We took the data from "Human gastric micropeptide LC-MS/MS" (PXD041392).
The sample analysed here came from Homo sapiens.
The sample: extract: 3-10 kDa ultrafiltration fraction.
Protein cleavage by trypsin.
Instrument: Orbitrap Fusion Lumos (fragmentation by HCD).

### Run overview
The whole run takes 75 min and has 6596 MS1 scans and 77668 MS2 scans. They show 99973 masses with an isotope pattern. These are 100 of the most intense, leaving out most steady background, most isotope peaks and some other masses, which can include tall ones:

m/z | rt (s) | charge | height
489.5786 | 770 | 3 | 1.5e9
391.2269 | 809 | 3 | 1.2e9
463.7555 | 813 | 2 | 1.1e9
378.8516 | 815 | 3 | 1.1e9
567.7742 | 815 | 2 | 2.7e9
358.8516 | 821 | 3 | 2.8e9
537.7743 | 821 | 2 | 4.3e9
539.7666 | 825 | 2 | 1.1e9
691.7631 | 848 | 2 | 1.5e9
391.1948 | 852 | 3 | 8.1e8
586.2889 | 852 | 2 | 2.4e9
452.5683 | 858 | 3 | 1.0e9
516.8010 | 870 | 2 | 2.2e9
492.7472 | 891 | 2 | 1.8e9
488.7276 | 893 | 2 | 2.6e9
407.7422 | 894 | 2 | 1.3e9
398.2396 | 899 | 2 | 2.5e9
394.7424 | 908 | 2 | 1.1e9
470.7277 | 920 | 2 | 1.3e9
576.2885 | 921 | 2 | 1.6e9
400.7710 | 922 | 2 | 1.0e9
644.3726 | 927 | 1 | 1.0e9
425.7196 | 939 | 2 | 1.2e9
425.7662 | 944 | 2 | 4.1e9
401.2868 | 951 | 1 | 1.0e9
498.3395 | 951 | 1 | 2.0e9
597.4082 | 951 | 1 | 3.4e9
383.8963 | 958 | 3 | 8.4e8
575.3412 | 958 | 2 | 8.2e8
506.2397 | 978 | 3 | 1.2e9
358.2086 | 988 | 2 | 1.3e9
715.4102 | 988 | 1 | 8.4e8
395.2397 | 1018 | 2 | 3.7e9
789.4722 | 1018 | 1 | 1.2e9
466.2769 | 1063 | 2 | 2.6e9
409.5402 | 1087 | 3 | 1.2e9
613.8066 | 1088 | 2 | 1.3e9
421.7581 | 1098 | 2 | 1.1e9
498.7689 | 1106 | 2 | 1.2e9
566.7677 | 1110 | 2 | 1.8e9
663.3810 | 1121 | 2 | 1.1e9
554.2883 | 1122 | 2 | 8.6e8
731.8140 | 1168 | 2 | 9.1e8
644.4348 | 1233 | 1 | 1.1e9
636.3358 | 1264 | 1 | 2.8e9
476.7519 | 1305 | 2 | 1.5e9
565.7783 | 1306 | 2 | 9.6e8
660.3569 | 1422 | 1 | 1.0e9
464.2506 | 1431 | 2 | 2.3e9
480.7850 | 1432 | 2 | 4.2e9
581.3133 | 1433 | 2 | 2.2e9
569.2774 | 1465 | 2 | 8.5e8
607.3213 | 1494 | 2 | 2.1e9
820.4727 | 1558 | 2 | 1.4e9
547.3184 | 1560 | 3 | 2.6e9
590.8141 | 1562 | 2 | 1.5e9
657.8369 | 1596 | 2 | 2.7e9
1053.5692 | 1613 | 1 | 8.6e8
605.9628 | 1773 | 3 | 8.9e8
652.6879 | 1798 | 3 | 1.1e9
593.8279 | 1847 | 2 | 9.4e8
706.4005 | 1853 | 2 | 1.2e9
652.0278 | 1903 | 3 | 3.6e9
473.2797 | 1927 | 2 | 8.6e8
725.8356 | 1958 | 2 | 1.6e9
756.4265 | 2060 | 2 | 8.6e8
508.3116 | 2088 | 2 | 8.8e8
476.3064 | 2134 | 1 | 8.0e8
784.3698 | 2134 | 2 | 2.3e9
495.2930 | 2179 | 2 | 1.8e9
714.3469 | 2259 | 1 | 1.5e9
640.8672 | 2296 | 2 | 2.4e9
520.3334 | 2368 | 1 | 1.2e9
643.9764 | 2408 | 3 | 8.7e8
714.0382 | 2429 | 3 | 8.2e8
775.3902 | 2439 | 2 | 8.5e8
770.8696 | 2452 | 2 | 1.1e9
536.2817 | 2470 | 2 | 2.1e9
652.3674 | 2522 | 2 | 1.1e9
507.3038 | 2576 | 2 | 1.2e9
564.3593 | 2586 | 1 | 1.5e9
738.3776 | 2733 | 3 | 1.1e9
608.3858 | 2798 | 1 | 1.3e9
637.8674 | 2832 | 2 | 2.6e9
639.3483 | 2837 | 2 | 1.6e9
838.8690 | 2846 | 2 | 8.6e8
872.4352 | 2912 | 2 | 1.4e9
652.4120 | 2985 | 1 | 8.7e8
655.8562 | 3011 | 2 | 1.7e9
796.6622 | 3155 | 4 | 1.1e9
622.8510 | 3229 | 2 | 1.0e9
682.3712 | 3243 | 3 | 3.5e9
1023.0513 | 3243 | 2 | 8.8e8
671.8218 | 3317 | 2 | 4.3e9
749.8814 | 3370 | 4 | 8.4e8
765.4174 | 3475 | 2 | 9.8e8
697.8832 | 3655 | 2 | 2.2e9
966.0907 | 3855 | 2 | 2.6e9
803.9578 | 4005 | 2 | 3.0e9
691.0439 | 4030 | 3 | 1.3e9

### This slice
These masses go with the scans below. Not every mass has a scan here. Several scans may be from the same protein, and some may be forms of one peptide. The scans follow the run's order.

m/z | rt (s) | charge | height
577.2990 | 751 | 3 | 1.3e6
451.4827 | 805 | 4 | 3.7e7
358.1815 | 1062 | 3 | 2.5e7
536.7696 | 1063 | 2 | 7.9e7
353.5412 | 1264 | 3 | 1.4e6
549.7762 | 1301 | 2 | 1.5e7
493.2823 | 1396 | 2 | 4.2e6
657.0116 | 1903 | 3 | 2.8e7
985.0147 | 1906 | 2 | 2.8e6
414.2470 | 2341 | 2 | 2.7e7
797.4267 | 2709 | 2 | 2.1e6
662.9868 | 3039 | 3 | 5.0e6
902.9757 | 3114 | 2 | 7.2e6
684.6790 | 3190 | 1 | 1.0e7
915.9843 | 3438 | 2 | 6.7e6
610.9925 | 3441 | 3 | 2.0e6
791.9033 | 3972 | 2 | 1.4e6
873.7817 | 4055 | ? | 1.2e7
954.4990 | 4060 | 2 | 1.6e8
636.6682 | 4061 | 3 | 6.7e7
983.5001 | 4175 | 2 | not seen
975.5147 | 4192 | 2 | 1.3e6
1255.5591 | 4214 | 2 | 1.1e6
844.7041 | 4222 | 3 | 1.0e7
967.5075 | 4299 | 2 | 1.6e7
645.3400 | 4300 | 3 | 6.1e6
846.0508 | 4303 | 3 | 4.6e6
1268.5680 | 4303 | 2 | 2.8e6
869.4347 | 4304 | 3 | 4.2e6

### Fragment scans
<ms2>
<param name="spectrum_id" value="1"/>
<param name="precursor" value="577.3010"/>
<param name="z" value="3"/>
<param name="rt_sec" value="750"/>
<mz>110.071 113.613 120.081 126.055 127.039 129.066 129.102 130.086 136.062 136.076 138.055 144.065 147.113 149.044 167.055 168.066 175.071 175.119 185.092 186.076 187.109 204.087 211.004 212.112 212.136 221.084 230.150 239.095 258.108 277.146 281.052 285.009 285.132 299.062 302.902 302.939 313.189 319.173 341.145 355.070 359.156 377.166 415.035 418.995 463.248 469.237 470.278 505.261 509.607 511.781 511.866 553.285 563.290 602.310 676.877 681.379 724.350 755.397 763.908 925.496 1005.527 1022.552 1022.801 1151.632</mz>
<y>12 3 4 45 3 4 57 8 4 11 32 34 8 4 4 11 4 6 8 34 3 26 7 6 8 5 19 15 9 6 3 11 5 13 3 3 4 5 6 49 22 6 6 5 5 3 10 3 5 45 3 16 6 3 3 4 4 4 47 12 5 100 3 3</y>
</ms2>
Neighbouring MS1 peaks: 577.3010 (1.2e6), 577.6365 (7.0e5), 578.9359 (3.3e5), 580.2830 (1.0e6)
Match: SSTTKPPFKPHGSR + O-linked sugar of composition HexNAc1 (+203.079 Da) (site open) (confidence 90%)
Protein: Histidine-rich glycoprotein (HRG, P04196)
Annotated peaks: immonium H = 110.07; immonium F = 120.08; oxonium HexNAc fragment = 138.06; oxonium HexNAc fragment = 144.07; oxonium HexNAc-2H2O = 168.07; b2 = 175.07; y1 = 175.12; oxonium HexNAc-H2O = 186.08; oxonium HexNAc = 204.09; int(TK) = 230.15; b3-H2O = 258.11; y5²⁺ = 277.15; y3 = 319.17; b4-H2O = 359.16; b4 = 377.17; y8²⁺ = 463.25; int(KPPF) = 470.28; b5 = 505.26; Y0³⁺ = 509.61; y9²⁺ = 511.78; y5 = 553.29; b6 = 602.31; y12²⁺ = 676.88; y6 = 681.38; Y0²⁺ = 763.91; y8 = 925.50; y9-NH3 = 1005.53; y9 = 1022.55

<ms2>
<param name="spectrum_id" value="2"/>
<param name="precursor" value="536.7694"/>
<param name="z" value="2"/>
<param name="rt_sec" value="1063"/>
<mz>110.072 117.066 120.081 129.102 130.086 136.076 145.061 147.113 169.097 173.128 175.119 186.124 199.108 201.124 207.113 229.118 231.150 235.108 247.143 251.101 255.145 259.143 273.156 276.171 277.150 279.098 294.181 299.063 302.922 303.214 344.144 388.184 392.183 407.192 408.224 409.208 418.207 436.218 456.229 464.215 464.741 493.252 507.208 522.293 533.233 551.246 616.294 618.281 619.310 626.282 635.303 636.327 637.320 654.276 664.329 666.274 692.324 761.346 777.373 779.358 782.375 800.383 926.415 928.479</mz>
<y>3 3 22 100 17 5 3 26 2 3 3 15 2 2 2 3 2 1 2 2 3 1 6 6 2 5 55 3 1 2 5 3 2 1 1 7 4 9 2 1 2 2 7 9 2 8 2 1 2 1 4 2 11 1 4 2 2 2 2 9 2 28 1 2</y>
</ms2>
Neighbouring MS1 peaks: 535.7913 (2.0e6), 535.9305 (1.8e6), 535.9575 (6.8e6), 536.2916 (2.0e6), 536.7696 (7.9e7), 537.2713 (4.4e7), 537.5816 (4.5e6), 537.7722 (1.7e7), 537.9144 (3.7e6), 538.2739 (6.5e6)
Match: SGKYDLDFK (confidence 99%)
Protein: Alpha-enolase (ENO1, P06733)
Annotated peaks: a2 = 117.07; immonium F = 120.08; y1-H2O = 129.10; y1-NH3 = 130.09; immonium Y = 136.08; b2 = 145.06; y1 = 147.11; int(GK) = 186.12; int(DL-CO) = 201.12; int(DL) = 229.12; int(YD-CO) = 251.10; b3-H2O = 255.15; b3 = 273.16; y2-H2O = 276.17; int(YD) = 279.10; y2 = 294.18; int(DLD) = 344.14; y3-NH3 = 392.18; int(KYD) = 407.19; a4 = 408.22; y3 = 409.21; b4-H2O = 418.21; b4 = 436.22; y7-NH3²⁺ = 456.23; int(GKYD) = 464.22; y7²⁺ = 464.74; y8²⁺ = 493.25; int(YDLD) = 507.21; y4 = 522.29; b5-H2O = 533.23; b5 = 551.25; y5-H2O = 619.31; y5 = 637.32; b6 = 664.33; b7-H2O = 761.35; b7 = 779.36; y6-H2O = 782.38; y6 = 800.38; y7 = 928.48

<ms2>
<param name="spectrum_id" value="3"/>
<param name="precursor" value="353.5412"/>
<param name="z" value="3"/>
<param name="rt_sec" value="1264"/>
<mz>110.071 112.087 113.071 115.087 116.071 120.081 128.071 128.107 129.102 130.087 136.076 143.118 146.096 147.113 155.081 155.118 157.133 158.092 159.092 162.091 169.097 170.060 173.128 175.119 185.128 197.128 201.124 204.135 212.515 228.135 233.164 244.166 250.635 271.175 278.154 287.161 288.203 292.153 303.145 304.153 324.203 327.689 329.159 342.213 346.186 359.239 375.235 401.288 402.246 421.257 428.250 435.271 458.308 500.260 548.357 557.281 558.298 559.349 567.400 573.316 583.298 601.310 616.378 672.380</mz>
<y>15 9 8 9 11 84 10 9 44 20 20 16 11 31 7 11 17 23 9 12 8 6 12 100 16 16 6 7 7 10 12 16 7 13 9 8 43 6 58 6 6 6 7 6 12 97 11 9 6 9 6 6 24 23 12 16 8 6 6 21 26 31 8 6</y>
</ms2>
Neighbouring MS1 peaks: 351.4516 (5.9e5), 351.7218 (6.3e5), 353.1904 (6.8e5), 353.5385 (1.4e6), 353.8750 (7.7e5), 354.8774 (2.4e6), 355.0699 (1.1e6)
Match: [Delta:H(2)C(2)]-YRPGTVALR (confidence 90%)
Protein: Histone H3.3 (H3-3A, P84243) (or a close relative)
Annotated peaks: immonium R-NH3 = 112.09; immonium Y = 136.08; int(PG) = 155.08; int(AL-CO) = 157.13; y1-NH3 = 158.09; a1 = 162.09; int(TV-CO) = 173.13; y1 = 175.12; int(AL) = 185.13; int(TV) = 201.12; b4²⁺ = 250.64; y2-NH3 = 271.18; y2 = 288.20; b5-H2O²⁺ = 292.15; b2-NH3 = 329.16; y3-NH3 = 342.21; b2 = 346.19; y3 = 359.24; y8²⁺ = 435.27; y4 = 458.31; b4 = 500.26; a5 = 573.32; b5-H2O = 583.30; b5 = 601.31; y6 = 616.38

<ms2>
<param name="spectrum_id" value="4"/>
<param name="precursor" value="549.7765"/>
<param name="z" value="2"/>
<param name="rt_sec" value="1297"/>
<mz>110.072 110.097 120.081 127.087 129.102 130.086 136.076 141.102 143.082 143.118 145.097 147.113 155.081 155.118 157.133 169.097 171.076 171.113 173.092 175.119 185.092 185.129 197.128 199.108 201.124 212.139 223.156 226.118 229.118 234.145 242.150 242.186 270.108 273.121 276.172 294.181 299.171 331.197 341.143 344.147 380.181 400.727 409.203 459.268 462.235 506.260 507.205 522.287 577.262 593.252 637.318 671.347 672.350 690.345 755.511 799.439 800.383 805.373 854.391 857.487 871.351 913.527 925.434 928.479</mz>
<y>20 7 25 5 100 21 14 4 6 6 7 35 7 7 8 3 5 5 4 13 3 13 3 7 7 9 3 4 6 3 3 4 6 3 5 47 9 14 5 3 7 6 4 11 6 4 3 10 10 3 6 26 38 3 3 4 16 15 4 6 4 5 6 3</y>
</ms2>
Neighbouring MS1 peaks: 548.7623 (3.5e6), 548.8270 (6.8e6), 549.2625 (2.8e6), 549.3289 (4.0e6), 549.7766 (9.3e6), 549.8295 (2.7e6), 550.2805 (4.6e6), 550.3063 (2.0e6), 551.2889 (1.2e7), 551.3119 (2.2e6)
Relative to scan 2, this peptide measures about 26.01 Da heavier. Shared peaks include scan 2's y1, y2, y4, y5, y6 and y7. Shifted by that mass: that scan's b2 to 171.08, b3 to 299.17, b4 to 462.24, b5 to 577.26, b6 to 690.35.
Match: [Delta:H(2)C(2)]-SGKYDLDFK (confidence 65%); alternatively other (confidence 35%)
Protein: Alpha-enolase (ENO1, P06733), if the peptide is right
Annotated peaks: immonium F = 120.08; y1-H2O = 129.10; y1-NH3 = 130.09; immonium Y = 136.08; a2 = 143.08; y1 = 147.11; b2 = 171.08; y2-H2O = 276.17; y2 = 294.18; b3 = 299.17; int(DLD) = 344.15; b4 = 462.24; int(YDLD) = 507.21; y4 = 522.29; b5 = 577.26; y5 = 637.32; b6 = 690.35; y6 = 800.38; b7 = 805.37; y7 = 928.48

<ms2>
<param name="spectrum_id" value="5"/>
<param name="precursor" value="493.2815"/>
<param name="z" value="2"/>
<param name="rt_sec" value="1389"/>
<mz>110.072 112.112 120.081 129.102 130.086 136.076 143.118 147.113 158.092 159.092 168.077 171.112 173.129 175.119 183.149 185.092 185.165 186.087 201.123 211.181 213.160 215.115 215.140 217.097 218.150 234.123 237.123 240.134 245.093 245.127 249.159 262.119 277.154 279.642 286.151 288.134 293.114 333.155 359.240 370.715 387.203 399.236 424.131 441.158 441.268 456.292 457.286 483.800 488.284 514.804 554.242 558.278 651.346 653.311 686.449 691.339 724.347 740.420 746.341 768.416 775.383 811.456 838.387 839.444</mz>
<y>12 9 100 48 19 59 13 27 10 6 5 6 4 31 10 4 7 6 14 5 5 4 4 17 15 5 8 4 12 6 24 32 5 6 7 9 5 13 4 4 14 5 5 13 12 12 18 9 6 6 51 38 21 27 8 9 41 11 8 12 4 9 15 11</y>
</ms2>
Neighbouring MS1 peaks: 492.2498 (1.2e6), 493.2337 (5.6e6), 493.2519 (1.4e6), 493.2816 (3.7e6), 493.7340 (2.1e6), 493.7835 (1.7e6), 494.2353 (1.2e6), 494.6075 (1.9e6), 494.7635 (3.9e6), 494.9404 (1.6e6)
Match: [Delta:H(2)C(2)]-NFRNPLAK (confidence 80%); alternatively other (confidence 20%)
Protein: Alpha-enolase (ENO1, P06733), if the peptide is right
Annotated peaks: immonium F = 120.08; y1-H2O = 129.10; y1-NH3 = 130.09; y1 = 147.11; y2-NH3 = 201.12; y2 = 218.15; b4²⁺ = 279.64; b2 = 288.13; b4 = 558.28; a6 = 740.42; b6 = 768.42; a7 = 811.46; b7 = 839.44

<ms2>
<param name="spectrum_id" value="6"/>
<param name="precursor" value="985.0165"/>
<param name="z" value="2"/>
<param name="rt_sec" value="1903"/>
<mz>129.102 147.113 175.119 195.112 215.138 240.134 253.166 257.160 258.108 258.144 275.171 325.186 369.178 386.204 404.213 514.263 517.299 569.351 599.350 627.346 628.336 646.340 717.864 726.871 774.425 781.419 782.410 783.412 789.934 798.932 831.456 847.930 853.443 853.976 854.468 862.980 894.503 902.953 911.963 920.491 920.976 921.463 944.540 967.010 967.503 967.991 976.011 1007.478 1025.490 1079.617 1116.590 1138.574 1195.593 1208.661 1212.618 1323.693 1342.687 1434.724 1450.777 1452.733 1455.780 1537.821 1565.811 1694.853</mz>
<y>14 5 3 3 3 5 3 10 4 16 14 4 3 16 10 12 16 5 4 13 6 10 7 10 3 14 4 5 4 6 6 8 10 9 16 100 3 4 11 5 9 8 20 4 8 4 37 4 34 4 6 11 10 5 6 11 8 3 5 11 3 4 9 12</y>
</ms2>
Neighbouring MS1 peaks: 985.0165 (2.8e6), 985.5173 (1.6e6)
Match: EDLRLPEGDLGKEIEQK (confidence 99%)
Protein: Eukaryotic translation initiation factor 5A-1 (EIF5A, P63241) (or a close relative)
Annotated peaks: y1-H2O = 129.10; y1 = 147.11; y2-H2O = 257.16; int(EQ) = 258.11; y2-NH3 = 258.14; y2 = 275.17; y3-H2O = 386.20; y3 = 404.21; b4 = 514.26; y4 = 517.30; a5 = 599.35; b5 = 627.35; y5-H2O = 628.34; y5 = 646.34; b13-H2O²⁺ = 717.86; b13²⁺ = 726.87; b14²⁺ = 783.41; y7 = 831.46; b15²⁺ = 847.93; b7 = 853.44; y15-H2O²⁺ = 853.98; y15-NH3²⁺ = 854.47; y15²⁺ = 862.98; b16-H2O²⁺ = 902.95; b16²⁺ = 911.96; y16²⁺ = 920.49; y8 = 944.54; precursor-H2O²⁺ = 976.01; b9-H2O = 1007.48; b9 = 1025.49; y10 = 1116.59; b10 = 1138.57; b11 = 1195.59; b12 = 1323.69; y12 = 1342.69; b13-H2O = 1434.72; b13 = 1452.73; y13 = 1455.78; a14 = 1537.82; b14 = 1565.81; b15 = 1694.85

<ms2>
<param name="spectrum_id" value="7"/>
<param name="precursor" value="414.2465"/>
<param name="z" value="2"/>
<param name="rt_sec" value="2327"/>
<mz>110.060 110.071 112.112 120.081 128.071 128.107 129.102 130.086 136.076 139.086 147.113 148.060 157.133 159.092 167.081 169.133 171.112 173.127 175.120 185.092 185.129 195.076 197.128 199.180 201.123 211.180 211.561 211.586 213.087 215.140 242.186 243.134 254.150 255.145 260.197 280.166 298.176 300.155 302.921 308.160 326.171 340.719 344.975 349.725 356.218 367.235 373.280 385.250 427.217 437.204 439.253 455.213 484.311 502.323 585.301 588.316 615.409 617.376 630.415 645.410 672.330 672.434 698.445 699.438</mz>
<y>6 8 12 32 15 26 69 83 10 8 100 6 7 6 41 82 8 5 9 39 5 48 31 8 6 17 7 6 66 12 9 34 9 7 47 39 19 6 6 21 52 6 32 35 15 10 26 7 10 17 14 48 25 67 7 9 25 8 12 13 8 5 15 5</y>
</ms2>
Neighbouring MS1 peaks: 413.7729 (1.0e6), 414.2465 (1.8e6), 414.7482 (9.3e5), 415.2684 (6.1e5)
Match: [Delta:H(2)C(2)]-EGLELLK (confidence 70%); alternatively other (confidence 30%)
Protein: Alpha-enolase (ENO1, P06733) (or a close relative), if the peptide is right
Annotated peaks: a1 = 128.07; y1-H2O = 129.10; y1-NH3 = 130.09; y1 = 147.11; int(GL) = 171.11; a2 = 185.09; b2-H2O = 195.08; b2 = 213.09; int(LE-CO) = 215.14; y2-H2O = 242.19; int(LE) = 243.13; y2 = 260.20; a3 = 298.18; int(GLE) = 300.16; b3-H2O = 308.16; b3 = 326.17; int(LEL) = 356.22; y3 = 373.28; a4 = 427.22; b4-H2O = 437.20; b4 = 455.21; y4-H2O = 484.31; y4 = 502.32; y5 = 615.41; y6 = 672.43

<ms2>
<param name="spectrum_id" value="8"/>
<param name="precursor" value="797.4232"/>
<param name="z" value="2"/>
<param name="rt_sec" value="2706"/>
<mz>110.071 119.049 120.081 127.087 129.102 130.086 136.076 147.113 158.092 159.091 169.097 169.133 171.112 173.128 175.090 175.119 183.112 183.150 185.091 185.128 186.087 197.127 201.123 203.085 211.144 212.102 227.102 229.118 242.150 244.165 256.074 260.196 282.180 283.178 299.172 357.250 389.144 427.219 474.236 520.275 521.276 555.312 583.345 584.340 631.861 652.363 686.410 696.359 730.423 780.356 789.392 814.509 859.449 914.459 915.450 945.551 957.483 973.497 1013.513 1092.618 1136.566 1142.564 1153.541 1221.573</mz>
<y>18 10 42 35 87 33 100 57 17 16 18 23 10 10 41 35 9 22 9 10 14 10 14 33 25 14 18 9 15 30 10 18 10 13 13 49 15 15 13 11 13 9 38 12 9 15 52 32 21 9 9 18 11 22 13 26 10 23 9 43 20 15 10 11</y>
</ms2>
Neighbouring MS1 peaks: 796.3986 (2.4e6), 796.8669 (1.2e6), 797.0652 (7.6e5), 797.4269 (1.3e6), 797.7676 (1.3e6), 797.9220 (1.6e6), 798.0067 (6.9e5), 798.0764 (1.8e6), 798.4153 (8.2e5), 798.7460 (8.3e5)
Match: AMEGIFMKPSELLK (confidence 99%)
Protein: Stromal cell-derived factor 2 (SDF2, Q99470)
Annotated peaks: immonium F = 120.08; y1-H2O = 129.10; y1-NH3 = 130.09; y1 = 147.11; a2 = 175.09; b2 = 203.09; y2 = 260.20; b4 = 389.14; int(PSEL) = 427.22; y11²⁺ = 631.86; y6 = 686.41; b7 = 780.36; y7 = 814.51; y8 = 945.55; y9 = 1092.62; b11 = 1221.57

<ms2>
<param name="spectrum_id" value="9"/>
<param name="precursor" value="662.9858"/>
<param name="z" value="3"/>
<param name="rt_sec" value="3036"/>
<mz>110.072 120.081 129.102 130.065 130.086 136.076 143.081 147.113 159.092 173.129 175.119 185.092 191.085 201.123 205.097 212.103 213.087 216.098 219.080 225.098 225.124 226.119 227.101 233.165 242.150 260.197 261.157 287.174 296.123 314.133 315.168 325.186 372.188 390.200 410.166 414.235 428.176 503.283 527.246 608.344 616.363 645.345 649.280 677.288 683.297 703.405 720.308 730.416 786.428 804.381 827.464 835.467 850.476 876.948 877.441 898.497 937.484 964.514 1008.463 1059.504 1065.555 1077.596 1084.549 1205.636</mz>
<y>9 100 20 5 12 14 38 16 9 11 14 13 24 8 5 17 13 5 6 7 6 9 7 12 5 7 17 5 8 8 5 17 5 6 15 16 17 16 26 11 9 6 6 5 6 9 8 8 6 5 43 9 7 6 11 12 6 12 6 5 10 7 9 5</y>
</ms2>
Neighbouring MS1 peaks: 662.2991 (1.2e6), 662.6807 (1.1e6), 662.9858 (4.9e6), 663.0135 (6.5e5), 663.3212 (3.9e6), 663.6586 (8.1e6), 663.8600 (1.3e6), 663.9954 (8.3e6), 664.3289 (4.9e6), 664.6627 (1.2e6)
Match: [Delta:H(2)C(2)]-DATNVGDEGGFAPNILENK (confidence 90%)
Protein: Alpha-enolase (ENO1, P06733)
Annotated peaks: immonium F = 120.08; y1-H2O = 129.10; y1-NH3 = 130.09; y1 = 147.11; a2 = 185.09; int(GF) = 205.10; int(PN) = 212.10; b2 = 213.09; int(TN) = 216.10; y2 = 261.16; b3-H2O = 296.12; b3 = 314.13; int(TNV) = 315.17; int(PNI) = 325.19; y3-H2O = 372.19; y3 = 390.20; b4-H2O = 410.17; y7²⁺ = 414.24; b4 = 428.18; y4 = 503.28; b5 = 527.25; y5 = 616.36; y6 = 730.42; y7 = 827.46; y8 = 898.50

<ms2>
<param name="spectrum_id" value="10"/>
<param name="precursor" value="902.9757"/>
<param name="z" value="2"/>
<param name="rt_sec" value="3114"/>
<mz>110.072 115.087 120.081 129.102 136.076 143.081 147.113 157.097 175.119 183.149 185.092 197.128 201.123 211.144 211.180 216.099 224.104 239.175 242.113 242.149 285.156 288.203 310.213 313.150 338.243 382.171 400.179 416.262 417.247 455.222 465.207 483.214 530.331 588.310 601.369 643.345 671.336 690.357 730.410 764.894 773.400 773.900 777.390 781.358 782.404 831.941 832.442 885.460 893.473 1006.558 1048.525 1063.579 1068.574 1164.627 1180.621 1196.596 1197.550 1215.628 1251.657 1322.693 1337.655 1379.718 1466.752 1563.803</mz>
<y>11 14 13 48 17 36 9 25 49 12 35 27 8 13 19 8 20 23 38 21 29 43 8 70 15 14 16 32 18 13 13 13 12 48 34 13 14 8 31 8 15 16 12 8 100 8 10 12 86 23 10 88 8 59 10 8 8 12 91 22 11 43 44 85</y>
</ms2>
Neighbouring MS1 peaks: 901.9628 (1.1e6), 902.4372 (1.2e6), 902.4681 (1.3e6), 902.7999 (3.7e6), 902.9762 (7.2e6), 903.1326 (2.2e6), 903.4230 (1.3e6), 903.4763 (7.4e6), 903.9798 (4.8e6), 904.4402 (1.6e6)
Match: AAVPSGASTGIYEALELR (confidence 99%)
Protein: Alpha-enolase (ENO1, P06733) (or a close relative)
Annotated peaks: a2 = 115.09; immonium Y = 136.08; b2 = 143.08; int(PS-CO) = 157.10; y1 = 175.12; int(PS) = 185.09; int(VP) = 197.13; int(SGA) = 216.10; int(PSG-H2O) = 224.10; int(PSG) = 242.11; b3 = 242.15; y2 = 288.20; int(PSGA) = 313.15; y3 = 417.25; y4 = 530.33; y5 = 601.37; y13²⁺ = 690.36; y6 = 730.41; y15-H2O²⁺ = 773.40; y15-H2O²⁺ iso1 = 773.90; y15²⁺ = 782.40; y16²⁺ = 831.94; y16²⁺ iso1 = 832.44; y7 = 893.47; y8 = 1006.56; y9 = 1063.58; y10 = 1164.63; y11 = 1251.66; y12 = 1322.69; y13 = 1379.72; y14 = 1466.75; y15 = 1563.80

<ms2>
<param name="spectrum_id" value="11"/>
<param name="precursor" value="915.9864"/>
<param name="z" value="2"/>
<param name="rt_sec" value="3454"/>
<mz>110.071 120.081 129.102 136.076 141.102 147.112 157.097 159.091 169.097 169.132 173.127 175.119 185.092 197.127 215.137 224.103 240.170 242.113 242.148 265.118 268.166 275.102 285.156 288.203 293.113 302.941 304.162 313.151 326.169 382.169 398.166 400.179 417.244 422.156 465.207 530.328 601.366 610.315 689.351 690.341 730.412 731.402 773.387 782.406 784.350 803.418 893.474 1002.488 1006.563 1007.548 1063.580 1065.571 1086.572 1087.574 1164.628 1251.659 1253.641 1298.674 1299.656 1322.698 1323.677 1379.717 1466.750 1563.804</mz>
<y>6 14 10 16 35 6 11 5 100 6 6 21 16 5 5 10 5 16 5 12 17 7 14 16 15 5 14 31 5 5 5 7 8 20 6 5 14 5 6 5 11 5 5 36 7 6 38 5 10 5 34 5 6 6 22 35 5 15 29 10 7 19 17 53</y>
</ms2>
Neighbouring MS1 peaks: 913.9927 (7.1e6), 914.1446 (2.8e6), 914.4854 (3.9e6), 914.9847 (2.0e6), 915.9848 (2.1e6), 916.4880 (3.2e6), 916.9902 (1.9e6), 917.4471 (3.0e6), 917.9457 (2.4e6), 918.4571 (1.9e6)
Compared with scan 10, this peptide measures about 26.02 Da heavier. Recurring here: that scan's y9, y10, y11, y12, y13, y14, y15 and y15²⁺. Shifted by that mass: scan 10's b2 to 169.10, b3 to 268.17.
Match: [Delta:H(2)C(2)]-AAVPSGASTGIYEALELR (confidence 85%); alternatively other (confidence 15%)
Protein: Alpha-enolase (ENO1, P06733) (or a close relative)
Annotated peaks: immonium Y = 136.08; a2 = 141.10; int(PS-CO) = 157.10; b2 = 169.10; int(VP-CO) = 169.13; y1 = 175.12; int(PS) = 185.09; int(VP) = 197.13; int(PSG-H2O) = 224.10; a3 = 240.17; int(PSG) = 242.11; int(YE-CO) = 265.12; b3 = 268.17; int(YE-H2O) = 275.10; y2 = 288.20; int(YE) = 293.11; int(PSGA) = 313.15; y3 = 417.24; y4 = 530.33; y5 = 601.37; y6 = 730.41; y15²⁺ = 782.41; y7 = 893.47; y8 = 1006.56; y9 = 1063.58; y10 = 1164.63; y11 = 1251.66; y12 = 1322.70; y13 = 1379.72; y14 = 1466.75; y15 = 1563.80

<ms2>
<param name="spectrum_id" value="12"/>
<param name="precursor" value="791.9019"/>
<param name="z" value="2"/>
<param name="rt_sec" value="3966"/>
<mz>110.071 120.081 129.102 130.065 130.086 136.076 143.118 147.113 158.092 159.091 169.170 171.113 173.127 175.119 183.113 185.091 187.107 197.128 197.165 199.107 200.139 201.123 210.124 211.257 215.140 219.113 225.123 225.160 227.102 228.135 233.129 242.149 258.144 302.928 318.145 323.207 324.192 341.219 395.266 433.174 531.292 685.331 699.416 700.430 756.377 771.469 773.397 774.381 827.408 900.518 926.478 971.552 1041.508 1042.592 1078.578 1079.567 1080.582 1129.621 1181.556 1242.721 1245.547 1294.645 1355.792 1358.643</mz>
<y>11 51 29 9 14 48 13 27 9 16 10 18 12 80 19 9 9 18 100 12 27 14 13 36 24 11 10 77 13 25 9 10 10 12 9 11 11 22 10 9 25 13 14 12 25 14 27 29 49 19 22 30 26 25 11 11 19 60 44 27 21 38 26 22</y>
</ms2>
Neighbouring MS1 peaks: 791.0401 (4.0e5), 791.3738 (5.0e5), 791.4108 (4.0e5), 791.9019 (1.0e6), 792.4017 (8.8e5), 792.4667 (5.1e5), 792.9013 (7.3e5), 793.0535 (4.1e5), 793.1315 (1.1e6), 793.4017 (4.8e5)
Match: [Delta:H(2)C(2)]-VVIGM[Oxidation]DVAASEFFR (confidence 85%); alternatively other (confidence 15%)
Protein: Alpha-enolase (ENO1, P06733)
Annotated peaks: immonium F = 120.08; y1-NH3 = 158.09; y1 = 175.12; a2 = 197.17; b2 = 225.16; int(VAA) = 242.15; b4 = 395.27; int(IGM[Oxidation]D) = 433.17; y5 = 685.33; y6 = 756.38; y7 = 827.41; y8 = 926.48; y9 = 1041.51; y11-CH4SO = 1181.56; y11 = 1245.55; y12-CH4SO = 1294.65; y12 = 1358.64

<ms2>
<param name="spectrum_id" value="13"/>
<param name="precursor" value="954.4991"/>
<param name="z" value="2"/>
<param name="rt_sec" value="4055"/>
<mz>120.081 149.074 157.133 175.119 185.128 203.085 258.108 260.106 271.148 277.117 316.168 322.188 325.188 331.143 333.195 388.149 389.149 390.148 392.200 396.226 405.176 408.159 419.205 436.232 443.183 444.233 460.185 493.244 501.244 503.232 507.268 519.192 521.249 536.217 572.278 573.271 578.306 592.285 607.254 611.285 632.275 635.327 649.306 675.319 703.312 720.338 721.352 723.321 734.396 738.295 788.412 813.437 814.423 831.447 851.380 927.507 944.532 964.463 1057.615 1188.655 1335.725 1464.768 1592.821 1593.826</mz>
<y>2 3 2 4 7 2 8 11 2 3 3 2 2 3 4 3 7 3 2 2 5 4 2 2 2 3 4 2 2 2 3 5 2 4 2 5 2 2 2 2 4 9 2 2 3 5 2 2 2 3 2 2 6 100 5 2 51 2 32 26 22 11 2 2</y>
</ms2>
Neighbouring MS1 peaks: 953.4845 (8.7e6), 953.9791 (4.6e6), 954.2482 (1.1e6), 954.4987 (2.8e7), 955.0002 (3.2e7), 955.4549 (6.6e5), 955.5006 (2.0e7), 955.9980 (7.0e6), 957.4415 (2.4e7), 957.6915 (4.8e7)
Match: LAMQEFMILPVGAANFR (confidence 99%)
Protein: Alpha-enolase (ENO1, P06733)
Annotated peaks: immonium F = 120.08; a2 = 157.13; y1 = 175.12; b2 = 185.13; int(AM) = 203.09; int(QE) = 258.11; int(MQ) = 260.11; int(EF) = 277.12; b3 = 316.17; y2 = 322.19; int(PVGA) = 325.19; int(AMQ) = 331.14; int(MQE) = 389.15; int(EFM-H2O) = 390.15; int(FMI) = 392.20; int(PVGAA) = 396.23; int(QEF) = 405.18; int(EFM) = 408.16; y3-NH3 = 419.21; y3 = 436.23; int(AMQE) = 460.19; y4 = 507.27; int(MQEF) = 536.22; b5 = 573.27; y5 = 578.31; y6 = 635.33; b6-NH3 = 703.31; b6 = 720.34; y7 = 734.40; y8-NH3 = 814.42; y8 = 831.45; b7 = 851.38; y9-NH3 = 927.51; y9 = 944.53; b8 = 964.46; y10 = 1057.62; y11 = 1188.66; y12 = 1335.73; y13 = 1464.77; y14 = 1592.82; y14 iso1 = 1593.83

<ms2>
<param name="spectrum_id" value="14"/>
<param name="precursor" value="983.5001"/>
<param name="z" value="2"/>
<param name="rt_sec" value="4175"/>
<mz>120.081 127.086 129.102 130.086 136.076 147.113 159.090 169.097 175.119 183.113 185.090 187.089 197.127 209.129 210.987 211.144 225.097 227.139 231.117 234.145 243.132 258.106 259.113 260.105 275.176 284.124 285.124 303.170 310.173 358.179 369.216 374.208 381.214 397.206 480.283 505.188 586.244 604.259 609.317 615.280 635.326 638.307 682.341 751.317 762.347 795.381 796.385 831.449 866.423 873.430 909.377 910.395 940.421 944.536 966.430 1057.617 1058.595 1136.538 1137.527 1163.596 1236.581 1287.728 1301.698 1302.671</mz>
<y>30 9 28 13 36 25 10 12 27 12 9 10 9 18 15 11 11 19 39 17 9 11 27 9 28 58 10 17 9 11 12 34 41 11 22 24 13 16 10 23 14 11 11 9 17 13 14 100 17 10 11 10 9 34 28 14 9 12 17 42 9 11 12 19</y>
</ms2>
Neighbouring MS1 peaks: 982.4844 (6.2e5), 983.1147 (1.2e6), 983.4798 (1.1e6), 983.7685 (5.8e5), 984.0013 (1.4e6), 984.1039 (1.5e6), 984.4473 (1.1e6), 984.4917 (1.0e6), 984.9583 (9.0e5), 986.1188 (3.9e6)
Relative to scan 13, the neutral mass is about 58.00 Da heavier. The peaks in common include scan 13's y1, y6, y8, y9 and y10. Shifted by that mass: scan 13's b7 to 909.38.
Match: [Acetyl]-LAMQEFM[Oxidation]ILPVGAANFR (confidence 90%)
Protein: Alpha-enolase (ENO1, P06733)
Annotated peaks: immonium F = 120.08; y1 = 175.12; b2-H2O = 209.13; b2 = 227.14; b3 = 358.18; int(M[Oxidation]IL) = 374.21; b5 = 615.28; y6 = 635.33; b6 = 762.35; y8 = 831.45; b7 = 909.38; y9 = 944.54; y10 = 1057.62; y12-CH4SO = 1287.73

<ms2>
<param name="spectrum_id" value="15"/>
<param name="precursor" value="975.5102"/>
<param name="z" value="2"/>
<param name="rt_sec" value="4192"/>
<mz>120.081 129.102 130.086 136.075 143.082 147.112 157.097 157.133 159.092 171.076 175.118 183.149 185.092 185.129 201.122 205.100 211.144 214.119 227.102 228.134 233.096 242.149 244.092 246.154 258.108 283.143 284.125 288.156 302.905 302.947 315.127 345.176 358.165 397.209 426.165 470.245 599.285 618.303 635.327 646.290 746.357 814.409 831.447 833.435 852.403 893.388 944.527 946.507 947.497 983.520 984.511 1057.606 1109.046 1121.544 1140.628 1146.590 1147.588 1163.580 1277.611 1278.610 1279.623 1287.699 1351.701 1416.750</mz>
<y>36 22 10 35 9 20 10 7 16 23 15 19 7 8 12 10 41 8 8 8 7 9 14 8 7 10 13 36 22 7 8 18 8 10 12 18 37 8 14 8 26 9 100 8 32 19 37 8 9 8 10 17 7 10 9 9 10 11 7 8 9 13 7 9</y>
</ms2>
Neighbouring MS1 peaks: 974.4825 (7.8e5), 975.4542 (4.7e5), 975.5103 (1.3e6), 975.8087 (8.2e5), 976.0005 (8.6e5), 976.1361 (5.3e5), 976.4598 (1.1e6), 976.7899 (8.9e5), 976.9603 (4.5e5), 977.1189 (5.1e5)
Against scan 14, this peptide measures about 15.98 Da lighter. Shared peaks include scan 14's y1, y6, y8, y9 and y10. Moved by the same mass: that scan's b6 to 746.36, b7 to 893.39.
Match: [Delta:H(2)C(2)]-LAMQEFM[Oxidation]ILPVGAANFR (confidence 90%)
Protein: Alpha-enolase (ENO1, P06733)
Annotated peaks: immonium F = 120.08; int(VG-CO) = 129.10; int(AA) = 143.08; int(VG) = 157.10; y1 = 175.12; a2 = 183.15; b2 = 211.14; int(VGA) = 228.13; int(QE) = 258.11; b4 = 470.25; b5 = 599.29; y6-NH3 = 618.30; y6 = 635.33; b6 = 746.36; y8-NH3 = 814.41; y8 = 831.45; b7 = 893.39; y9 = 944.53; y10 = 1057.61; y12 = 1351.70

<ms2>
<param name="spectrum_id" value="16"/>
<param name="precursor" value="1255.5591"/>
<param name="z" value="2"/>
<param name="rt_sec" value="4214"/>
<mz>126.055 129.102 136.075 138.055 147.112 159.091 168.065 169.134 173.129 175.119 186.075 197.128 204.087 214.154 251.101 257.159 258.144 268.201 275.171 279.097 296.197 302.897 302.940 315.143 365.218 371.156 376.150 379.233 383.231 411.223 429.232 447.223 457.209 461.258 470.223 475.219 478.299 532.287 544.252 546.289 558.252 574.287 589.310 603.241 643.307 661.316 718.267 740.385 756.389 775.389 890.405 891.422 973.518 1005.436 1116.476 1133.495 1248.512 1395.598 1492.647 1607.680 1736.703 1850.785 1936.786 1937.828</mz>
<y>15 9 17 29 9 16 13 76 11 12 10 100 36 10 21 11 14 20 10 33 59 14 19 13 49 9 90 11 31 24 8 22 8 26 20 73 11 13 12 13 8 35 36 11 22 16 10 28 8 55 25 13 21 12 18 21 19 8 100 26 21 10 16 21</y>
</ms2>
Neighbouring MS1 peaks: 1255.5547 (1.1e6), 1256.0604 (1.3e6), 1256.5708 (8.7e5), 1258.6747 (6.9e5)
Match: DYPVVSIEDPFDQDDWGAWQK (confidence 99%)
Protein: Alpha-enolase (ENO1, P06733)
Annotated peaks: y1-H2O = 129.10; immonium Y = 136.08; y1 = 147.11; immonium W = 159.09; int(PV-CO) = 169.13; int(PV) = 197.13; a2 = 251.10; y2-H2O = 257.16; y2-NH3 = 258.14; y2 = 275.17; b2 = 279.10; int(PVV) = 296.20; int(WQ) = 315.14; b3 = 376.15; int(PVVS) = 383.23; int(VSIE) = 429.23; a4 = 447.22; b4-H2O = 457.21; y3 = 461.26; b4 = 475.22; y4 = 532.29; a5 = 546.29; b5 = 574.29; y5 = 589.31; int(PFDQD) = 603.24; b6-H2O = 643.31; b6 = 661.32; int(PFDQDD) = 718.27; b7-H2O = 756.39; y6 = 775.39; y7 = 890.41; y8 = 1005.44; y9-NH3 = 1116.48; y9 = 1133.50; y10 = 1248.51; y11 = 1395.60; y12 = 1492.65; y13 = 1607.68; y14 = 1736.70

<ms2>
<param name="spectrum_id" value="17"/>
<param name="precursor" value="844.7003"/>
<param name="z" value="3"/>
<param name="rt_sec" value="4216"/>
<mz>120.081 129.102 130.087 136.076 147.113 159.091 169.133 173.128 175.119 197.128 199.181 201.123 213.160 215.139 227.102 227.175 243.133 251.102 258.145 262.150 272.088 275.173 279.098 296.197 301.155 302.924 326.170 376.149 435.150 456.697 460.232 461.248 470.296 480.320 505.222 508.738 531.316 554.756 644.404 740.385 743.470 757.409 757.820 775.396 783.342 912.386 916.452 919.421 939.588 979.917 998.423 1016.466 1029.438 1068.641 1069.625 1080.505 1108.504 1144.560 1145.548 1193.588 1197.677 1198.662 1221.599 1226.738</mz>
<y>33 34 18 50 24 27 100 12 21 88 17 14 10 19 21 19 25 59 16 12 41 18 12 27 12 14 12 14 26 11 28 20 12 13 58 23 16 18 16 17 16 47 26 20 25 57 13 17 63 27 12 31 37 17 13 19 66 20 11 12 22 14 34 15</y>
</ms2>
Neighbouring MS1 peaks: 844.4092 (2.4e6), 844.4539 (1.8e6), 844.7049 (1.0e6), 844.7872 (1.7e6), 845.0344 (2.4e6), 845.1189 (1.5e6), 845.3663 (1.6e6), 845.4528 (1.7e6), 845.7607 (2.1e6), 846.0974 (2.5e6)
Against scan 16, the neutral mass is about 21.98 Da heavier. Recurring here: that scan's b2, b3, y1, y2, y3 and y6. Moved by the same mass: scan 16's y7 to 912.39.
Match: DYPVVSIEDPFDQDDWGAWQK plus a sodium ion in place of a proton (+21.982 Da), site not determined (confidence 90%)
Protein: Alpha-enolase (ENO1, P06733)
Annotated peaks: immonium F = 120.08; y1-H2O = 129.10; y1-NH3 = 130.09; immonium Y = 136.08; y1 = 147.11; immonium W = 159.09; a2 = 251.10; y2-NH3 = 258.15; y2 = 275.17; b2 = 279.10; int(PVV) = 296.20; b3 = 376.15; y7²⁺ = 456.70; y3 = 461.25; y12²⁺ = 757.82; y6 = 775.40; y7 = 912.39; y16²⁺ = 979.92; y17²⁺ = 1029.44

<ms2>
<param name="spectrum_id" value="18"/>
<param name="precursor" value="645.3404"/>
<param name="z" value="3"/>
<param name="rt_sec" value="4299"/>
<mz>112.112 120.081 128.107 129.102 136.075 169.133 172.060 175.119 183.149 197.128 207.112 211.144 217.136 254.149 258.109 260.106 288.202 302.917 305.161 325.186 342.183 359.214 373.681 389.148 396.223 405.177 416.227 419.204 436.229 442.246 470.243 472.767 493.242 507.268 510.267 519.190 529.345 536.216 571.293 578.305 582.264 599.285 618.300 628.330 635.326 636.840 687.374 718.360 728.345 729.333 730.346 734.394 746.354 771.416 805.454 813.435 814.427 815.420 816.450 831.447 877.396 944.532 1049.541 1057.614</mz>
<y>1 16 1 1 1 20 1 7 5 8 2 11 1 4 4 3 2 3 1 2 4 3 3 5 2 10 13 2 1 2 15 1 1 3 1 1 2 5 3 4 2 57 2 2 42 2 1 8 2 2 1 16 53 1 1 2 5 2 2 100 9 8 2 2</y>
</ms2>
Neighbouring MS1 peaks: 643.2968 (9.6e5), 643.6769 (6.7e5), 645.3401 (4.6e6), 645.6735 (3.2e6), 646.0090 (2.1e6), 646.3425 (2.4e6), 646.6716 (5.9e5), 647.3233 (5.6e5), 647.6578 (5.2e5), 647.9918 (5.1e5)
Relative to scan 15, this peptide measures about 16.01 Da lighter. Shared peaks include that scan's b4, b5, b6, y1, y6, y8, y9 and y10. Shifted by that mass: scan 15's b7 to 877.40.
Match: [Delta:H(2)C(2)]-LAMQEFMILPVGAANFR (confidence 90%)
Protein: Alpha-enolase (ENO1, P06733)
Annotated peaks: a1 = 112.11; immonium F = 120.08; int(PV-CO) = 169.13; y1 = 175.12; a2 = 183.15; int(PV) = 197.13; b2 = 211.14; int(PVG) = 254.15; int(QE) = 258.11; int(MQ) = 260.11; y2-NH3 = 305.16; int(PVGA) = 325.19; b3 = 342.18; int(MQE) = 389.15; int(PVGAA) = 396.22; int(QEF) = 405.18; y8²⁺ = 416.23; y3-NH3 = 419.20; y3 = 436.23; a4 = 442.25; b4 = 470.24; y9²⁺ = 472.77; y4 = 507.27; int(PVGAAN) = 510.27; int(MQEF) = 536.22; a5 = 571.29; y5 = 578.31; b5-NH3 = 582.26; b5 = 599.29; y6-NH3 = 618.30; y6 = 635.33; a6 = 718.36; b6-H2O = 728.35; b6-NH3 = 729.33; y7 = 734.39; b6 = 746.35; y8-NH3 = 814.43; y8 = 831.45; b7 = 877.40; y9 = 944.53; y10 = 1057.61

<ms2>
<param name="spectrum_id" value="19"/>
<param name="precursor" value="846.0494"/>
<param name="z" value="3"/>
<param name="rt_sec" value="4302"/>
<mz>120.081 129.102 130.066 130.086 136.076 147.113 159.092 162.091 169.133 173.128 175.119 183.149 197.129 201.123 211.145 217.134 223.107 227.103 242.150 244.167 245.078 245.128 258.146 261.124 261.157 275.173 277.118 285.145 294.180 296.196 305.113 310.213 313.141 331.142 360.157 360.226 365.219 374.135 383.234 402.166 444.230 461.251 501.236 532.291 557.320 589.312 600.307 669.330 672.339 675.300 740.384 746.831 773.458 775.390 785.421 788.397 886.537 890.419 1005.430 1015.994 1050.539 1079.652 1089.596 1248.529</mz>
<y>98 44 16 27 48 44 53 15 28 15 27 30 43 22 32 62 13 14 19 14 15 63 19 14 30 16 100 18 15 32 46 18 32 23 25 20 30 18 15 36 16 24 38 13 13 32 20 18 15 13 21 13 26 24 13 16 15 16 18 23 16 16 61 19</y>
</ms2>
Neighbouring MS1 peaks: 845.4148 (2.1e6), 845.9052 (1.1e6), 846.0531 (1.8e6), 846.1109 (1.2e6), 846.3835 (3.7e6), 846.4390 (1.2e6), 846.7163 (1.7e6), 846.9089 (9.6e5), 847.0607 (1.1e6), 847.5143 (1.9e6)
Against scan 16, this peptide measures about 26.02 Da heavier. The peaks in common include that scan's y2, y3, y4, y5, y6, y7, y8 and y10. Shifted by that mass: that scan's b2 to 305.11, b3 to 402.17, b4 to 501.24, b5 to 600.31.
Match: [Delta:H(2)C(2)]-DYPVVSIEDPFDQDDWGAWQK (confidence 90%)
Protein: Alpha-enolase (ENO1, P06733)
Annotated peaks: immonium F = 120.08; y1-H2O = 129.10; y1-NH3 = 130.09; immonium Y = 136.08; y1 = 147.11; immonium W = 159.09; int(PV-CO) = 169.13; int(SI-CO) = 173.13; int(PV) = 197.13; int(SI) = 201.12; int(PF-CO) = 217.13; int(ED) = 245.08; int(PF) = 245.13; y2-NH3 = 258.15; int(YP) = 261.12; y2 = 275.17; a2 = 277.12; int(PVV) = 296.20; b2 = 305.11; int(DPF) = 360.16; b3 = 402.17; y3-NH3 = 444.23; y3 = 461.25; b4 = 501.24; y4 = 532.29; y5 = 589.31; b5 = 600.31; b6-H2O = 669.33; y12²⁺ = 746.83; y6 = 775.39; y7 = 890.42; y8 = 1005.43; y10 = 1248.53

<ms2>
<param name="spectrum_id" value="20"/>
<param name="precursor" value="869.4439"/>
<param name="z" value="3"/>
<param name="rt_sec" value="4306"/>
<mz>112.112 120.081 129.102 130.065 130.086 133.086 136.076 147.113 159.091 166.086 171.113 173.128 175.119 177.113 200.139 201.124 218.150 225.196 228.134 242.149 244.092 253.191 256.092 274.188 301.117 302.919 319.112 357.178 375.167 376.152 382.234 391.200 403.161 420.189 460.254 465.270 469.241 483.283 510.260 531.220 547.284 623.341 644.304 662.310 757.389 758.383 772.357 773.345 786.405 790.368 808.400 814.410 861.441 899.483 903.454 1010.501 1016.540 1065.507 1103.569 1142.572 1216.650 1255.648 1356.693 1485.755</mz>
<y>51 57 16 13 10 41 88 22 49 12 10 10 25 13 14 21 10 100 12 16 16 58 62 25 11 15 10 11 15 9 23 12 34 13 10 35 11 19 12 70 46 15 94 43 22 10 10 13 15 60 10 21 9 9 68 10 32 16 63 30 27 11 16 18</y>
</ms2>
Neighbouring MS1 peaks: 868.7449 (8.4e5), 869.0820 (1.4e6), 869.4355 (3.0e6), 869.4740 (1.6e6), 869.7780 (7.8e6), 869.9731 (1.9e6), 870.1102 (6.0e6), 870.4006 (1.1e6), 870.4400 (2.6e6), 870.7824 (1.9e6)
Match: [Delta:H(2)C(2)]-NDFQLIGIQDGYLSLLQDSGEVR (confidence 90%)
Protein: Eukaryotic translation initiation factor 5A-1 (EIF5A, P63241)
Annotated peaks: immonium F = 120.08; immonium Y = 136.08; int(IG) = 171.11; int(LS-CO) = 173.13; y1 = 175.12; int(LS) = 201.12; int(QL) = 242.15; int(QD) = 244.09; b2 = 256.09; y2 = 274.19; int(QDG) = 301.12; int(IQD) = 357.18; a3 = 375.17; b3 = 403.16; y4 = 460.25; b4 = 531.22; y5 = 547.28; b5 = 644.30; y6 = 662.31; b6 = 757.39; y7-H2O = 772.36; y7-NH3 = 773.35; y7 = 790.37; b7 = 814.41; y8 = 903.45; y9 = 1016.54; y10 = 1103.57; y11 = 1216.65

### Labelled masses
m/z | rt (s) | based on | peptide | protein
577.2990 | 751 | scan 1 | SSTTKPPFKPHGSR with O-linked sugar of composition HexNAc1 (+203.079 Da); the site is not settled | HRG
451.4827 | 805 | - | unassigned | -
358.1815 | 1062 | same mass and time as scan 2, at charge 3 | SGKYDLDFK | ENO1
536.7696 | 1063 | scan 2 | SGKYDLDFK | ENO1
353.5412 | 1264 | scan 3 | [Delta:H(2)C(2)]-YRPGTVALR | H3-3A (or a close relative)
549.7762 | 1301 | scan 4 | [Delta:H(2)C(2)]-SGKYDLDFK (uncertain) | ENO1, if the peptide is right
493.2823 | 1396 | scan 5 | [Delta:H(2)C(2)]-NFRNPLAK (uncertain) | ENO1, if the peptide is right
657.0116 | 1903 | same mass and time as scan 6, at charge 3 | EDLRLPEGDLGKEIEQK | EIF5A (or a close relative)
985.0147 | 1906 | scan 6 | EDLRLPEGDLGKEIEQK | EIF5A (or a close relative)
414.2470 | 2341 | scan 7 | [Delta:H(2)C(2)]-EGLELLK (uncertain) | ENO1 (or a close relative), if the peptide is right
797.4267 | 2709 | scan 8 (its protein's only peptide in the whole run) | AMEGIFMKPSELLK | SDF2 (rests on one peptide)
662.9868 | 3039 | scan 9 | [Delta:H(2)C(2)]-DATNVGDEGGFAPNILENK | ENO1
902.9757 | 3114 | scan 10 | AAVPSGASTGIYEALELR | ENO1 (or a close relative)
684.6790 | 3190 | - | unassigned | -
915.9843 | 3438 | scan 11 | [Delta:H(2)C(2)]-AAVPSGASTGIYEALELR | ENO1 (or a close relative)
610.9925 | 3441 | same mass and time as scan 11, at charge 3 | [Delta:H(2)C(2)]-AAVPSGASTGIYEALELR | ENO1 (or a close relative)
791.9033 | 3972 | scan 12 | [Delta:H(2)C(2)]-VVIGM[Oxidation]DVAASEFFR | ENO1
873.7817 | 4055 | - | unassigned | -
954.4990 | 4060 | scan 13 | LAMQEFMILPVGAANFR | ENO1
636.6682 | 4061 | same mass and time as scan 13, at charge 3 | LAMQEFMILPVGAANFR | ENO1
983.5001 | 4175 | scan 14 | [Acetyl]-LAMQEFM[Oxidation]ILPVGAANFR | ENO1
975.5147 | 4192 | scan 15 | [Delta:H(2)C(2)]-LAMQEFM[Oxidation]ILPVGAANFR | ENO1
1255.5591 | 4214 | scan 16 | DYPVVSIEDPFDQDDWGAWQK | ENO1
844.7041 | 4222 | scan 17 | DYPVVSIEDPFDQDDWGAWQK + a sodium ion in place of a proton (+21.982 Da) (site open) | ENO1
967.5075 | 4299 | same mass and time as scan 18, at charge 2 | [Delta:H(2)C(2)]-LAMQEFMILPVGAANFR | ENO1
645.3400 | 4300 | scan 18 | [Delta:H(2)C(2)]-LAMQEFMILPVGAANFR | ENO1
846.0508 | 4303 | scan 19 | [Delta:H(2)C(2)]-DYPVVSIEDPFDQDDWGAWQK | ENO1
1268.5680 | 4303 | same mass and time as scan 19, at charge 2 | [Delta:H(2)C(2)]-DYPVVSIEDPFDQDDWGAWQK | ENO1
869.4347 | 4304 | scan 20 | [Delta:H(2)C(2)]-NDFQLIGIQDGYLSLLQDSGEVR | EIF5A

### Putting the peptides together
- Scans 2, 9, 10, 11, 12, 13, 14, 15, 16, 17, 18 and 19: 6 peptides of Alpha-enolase (ENO1, P06733). These scans cover residues 33-50, 163-179, 203-221, 240-262 and 286-306 of its 434 residues. 1 of the peptides could also come from a close relative. Scans 4, 5 and 7 may belong here too.
- Scans 6 and 20: 2 peptides of Eukaryotic translation initiation factor 5A-1 (EIF5A, P63241). These scans cover residues 87-126 of its 154 residues. 1 of the peptides could also come from a close relative.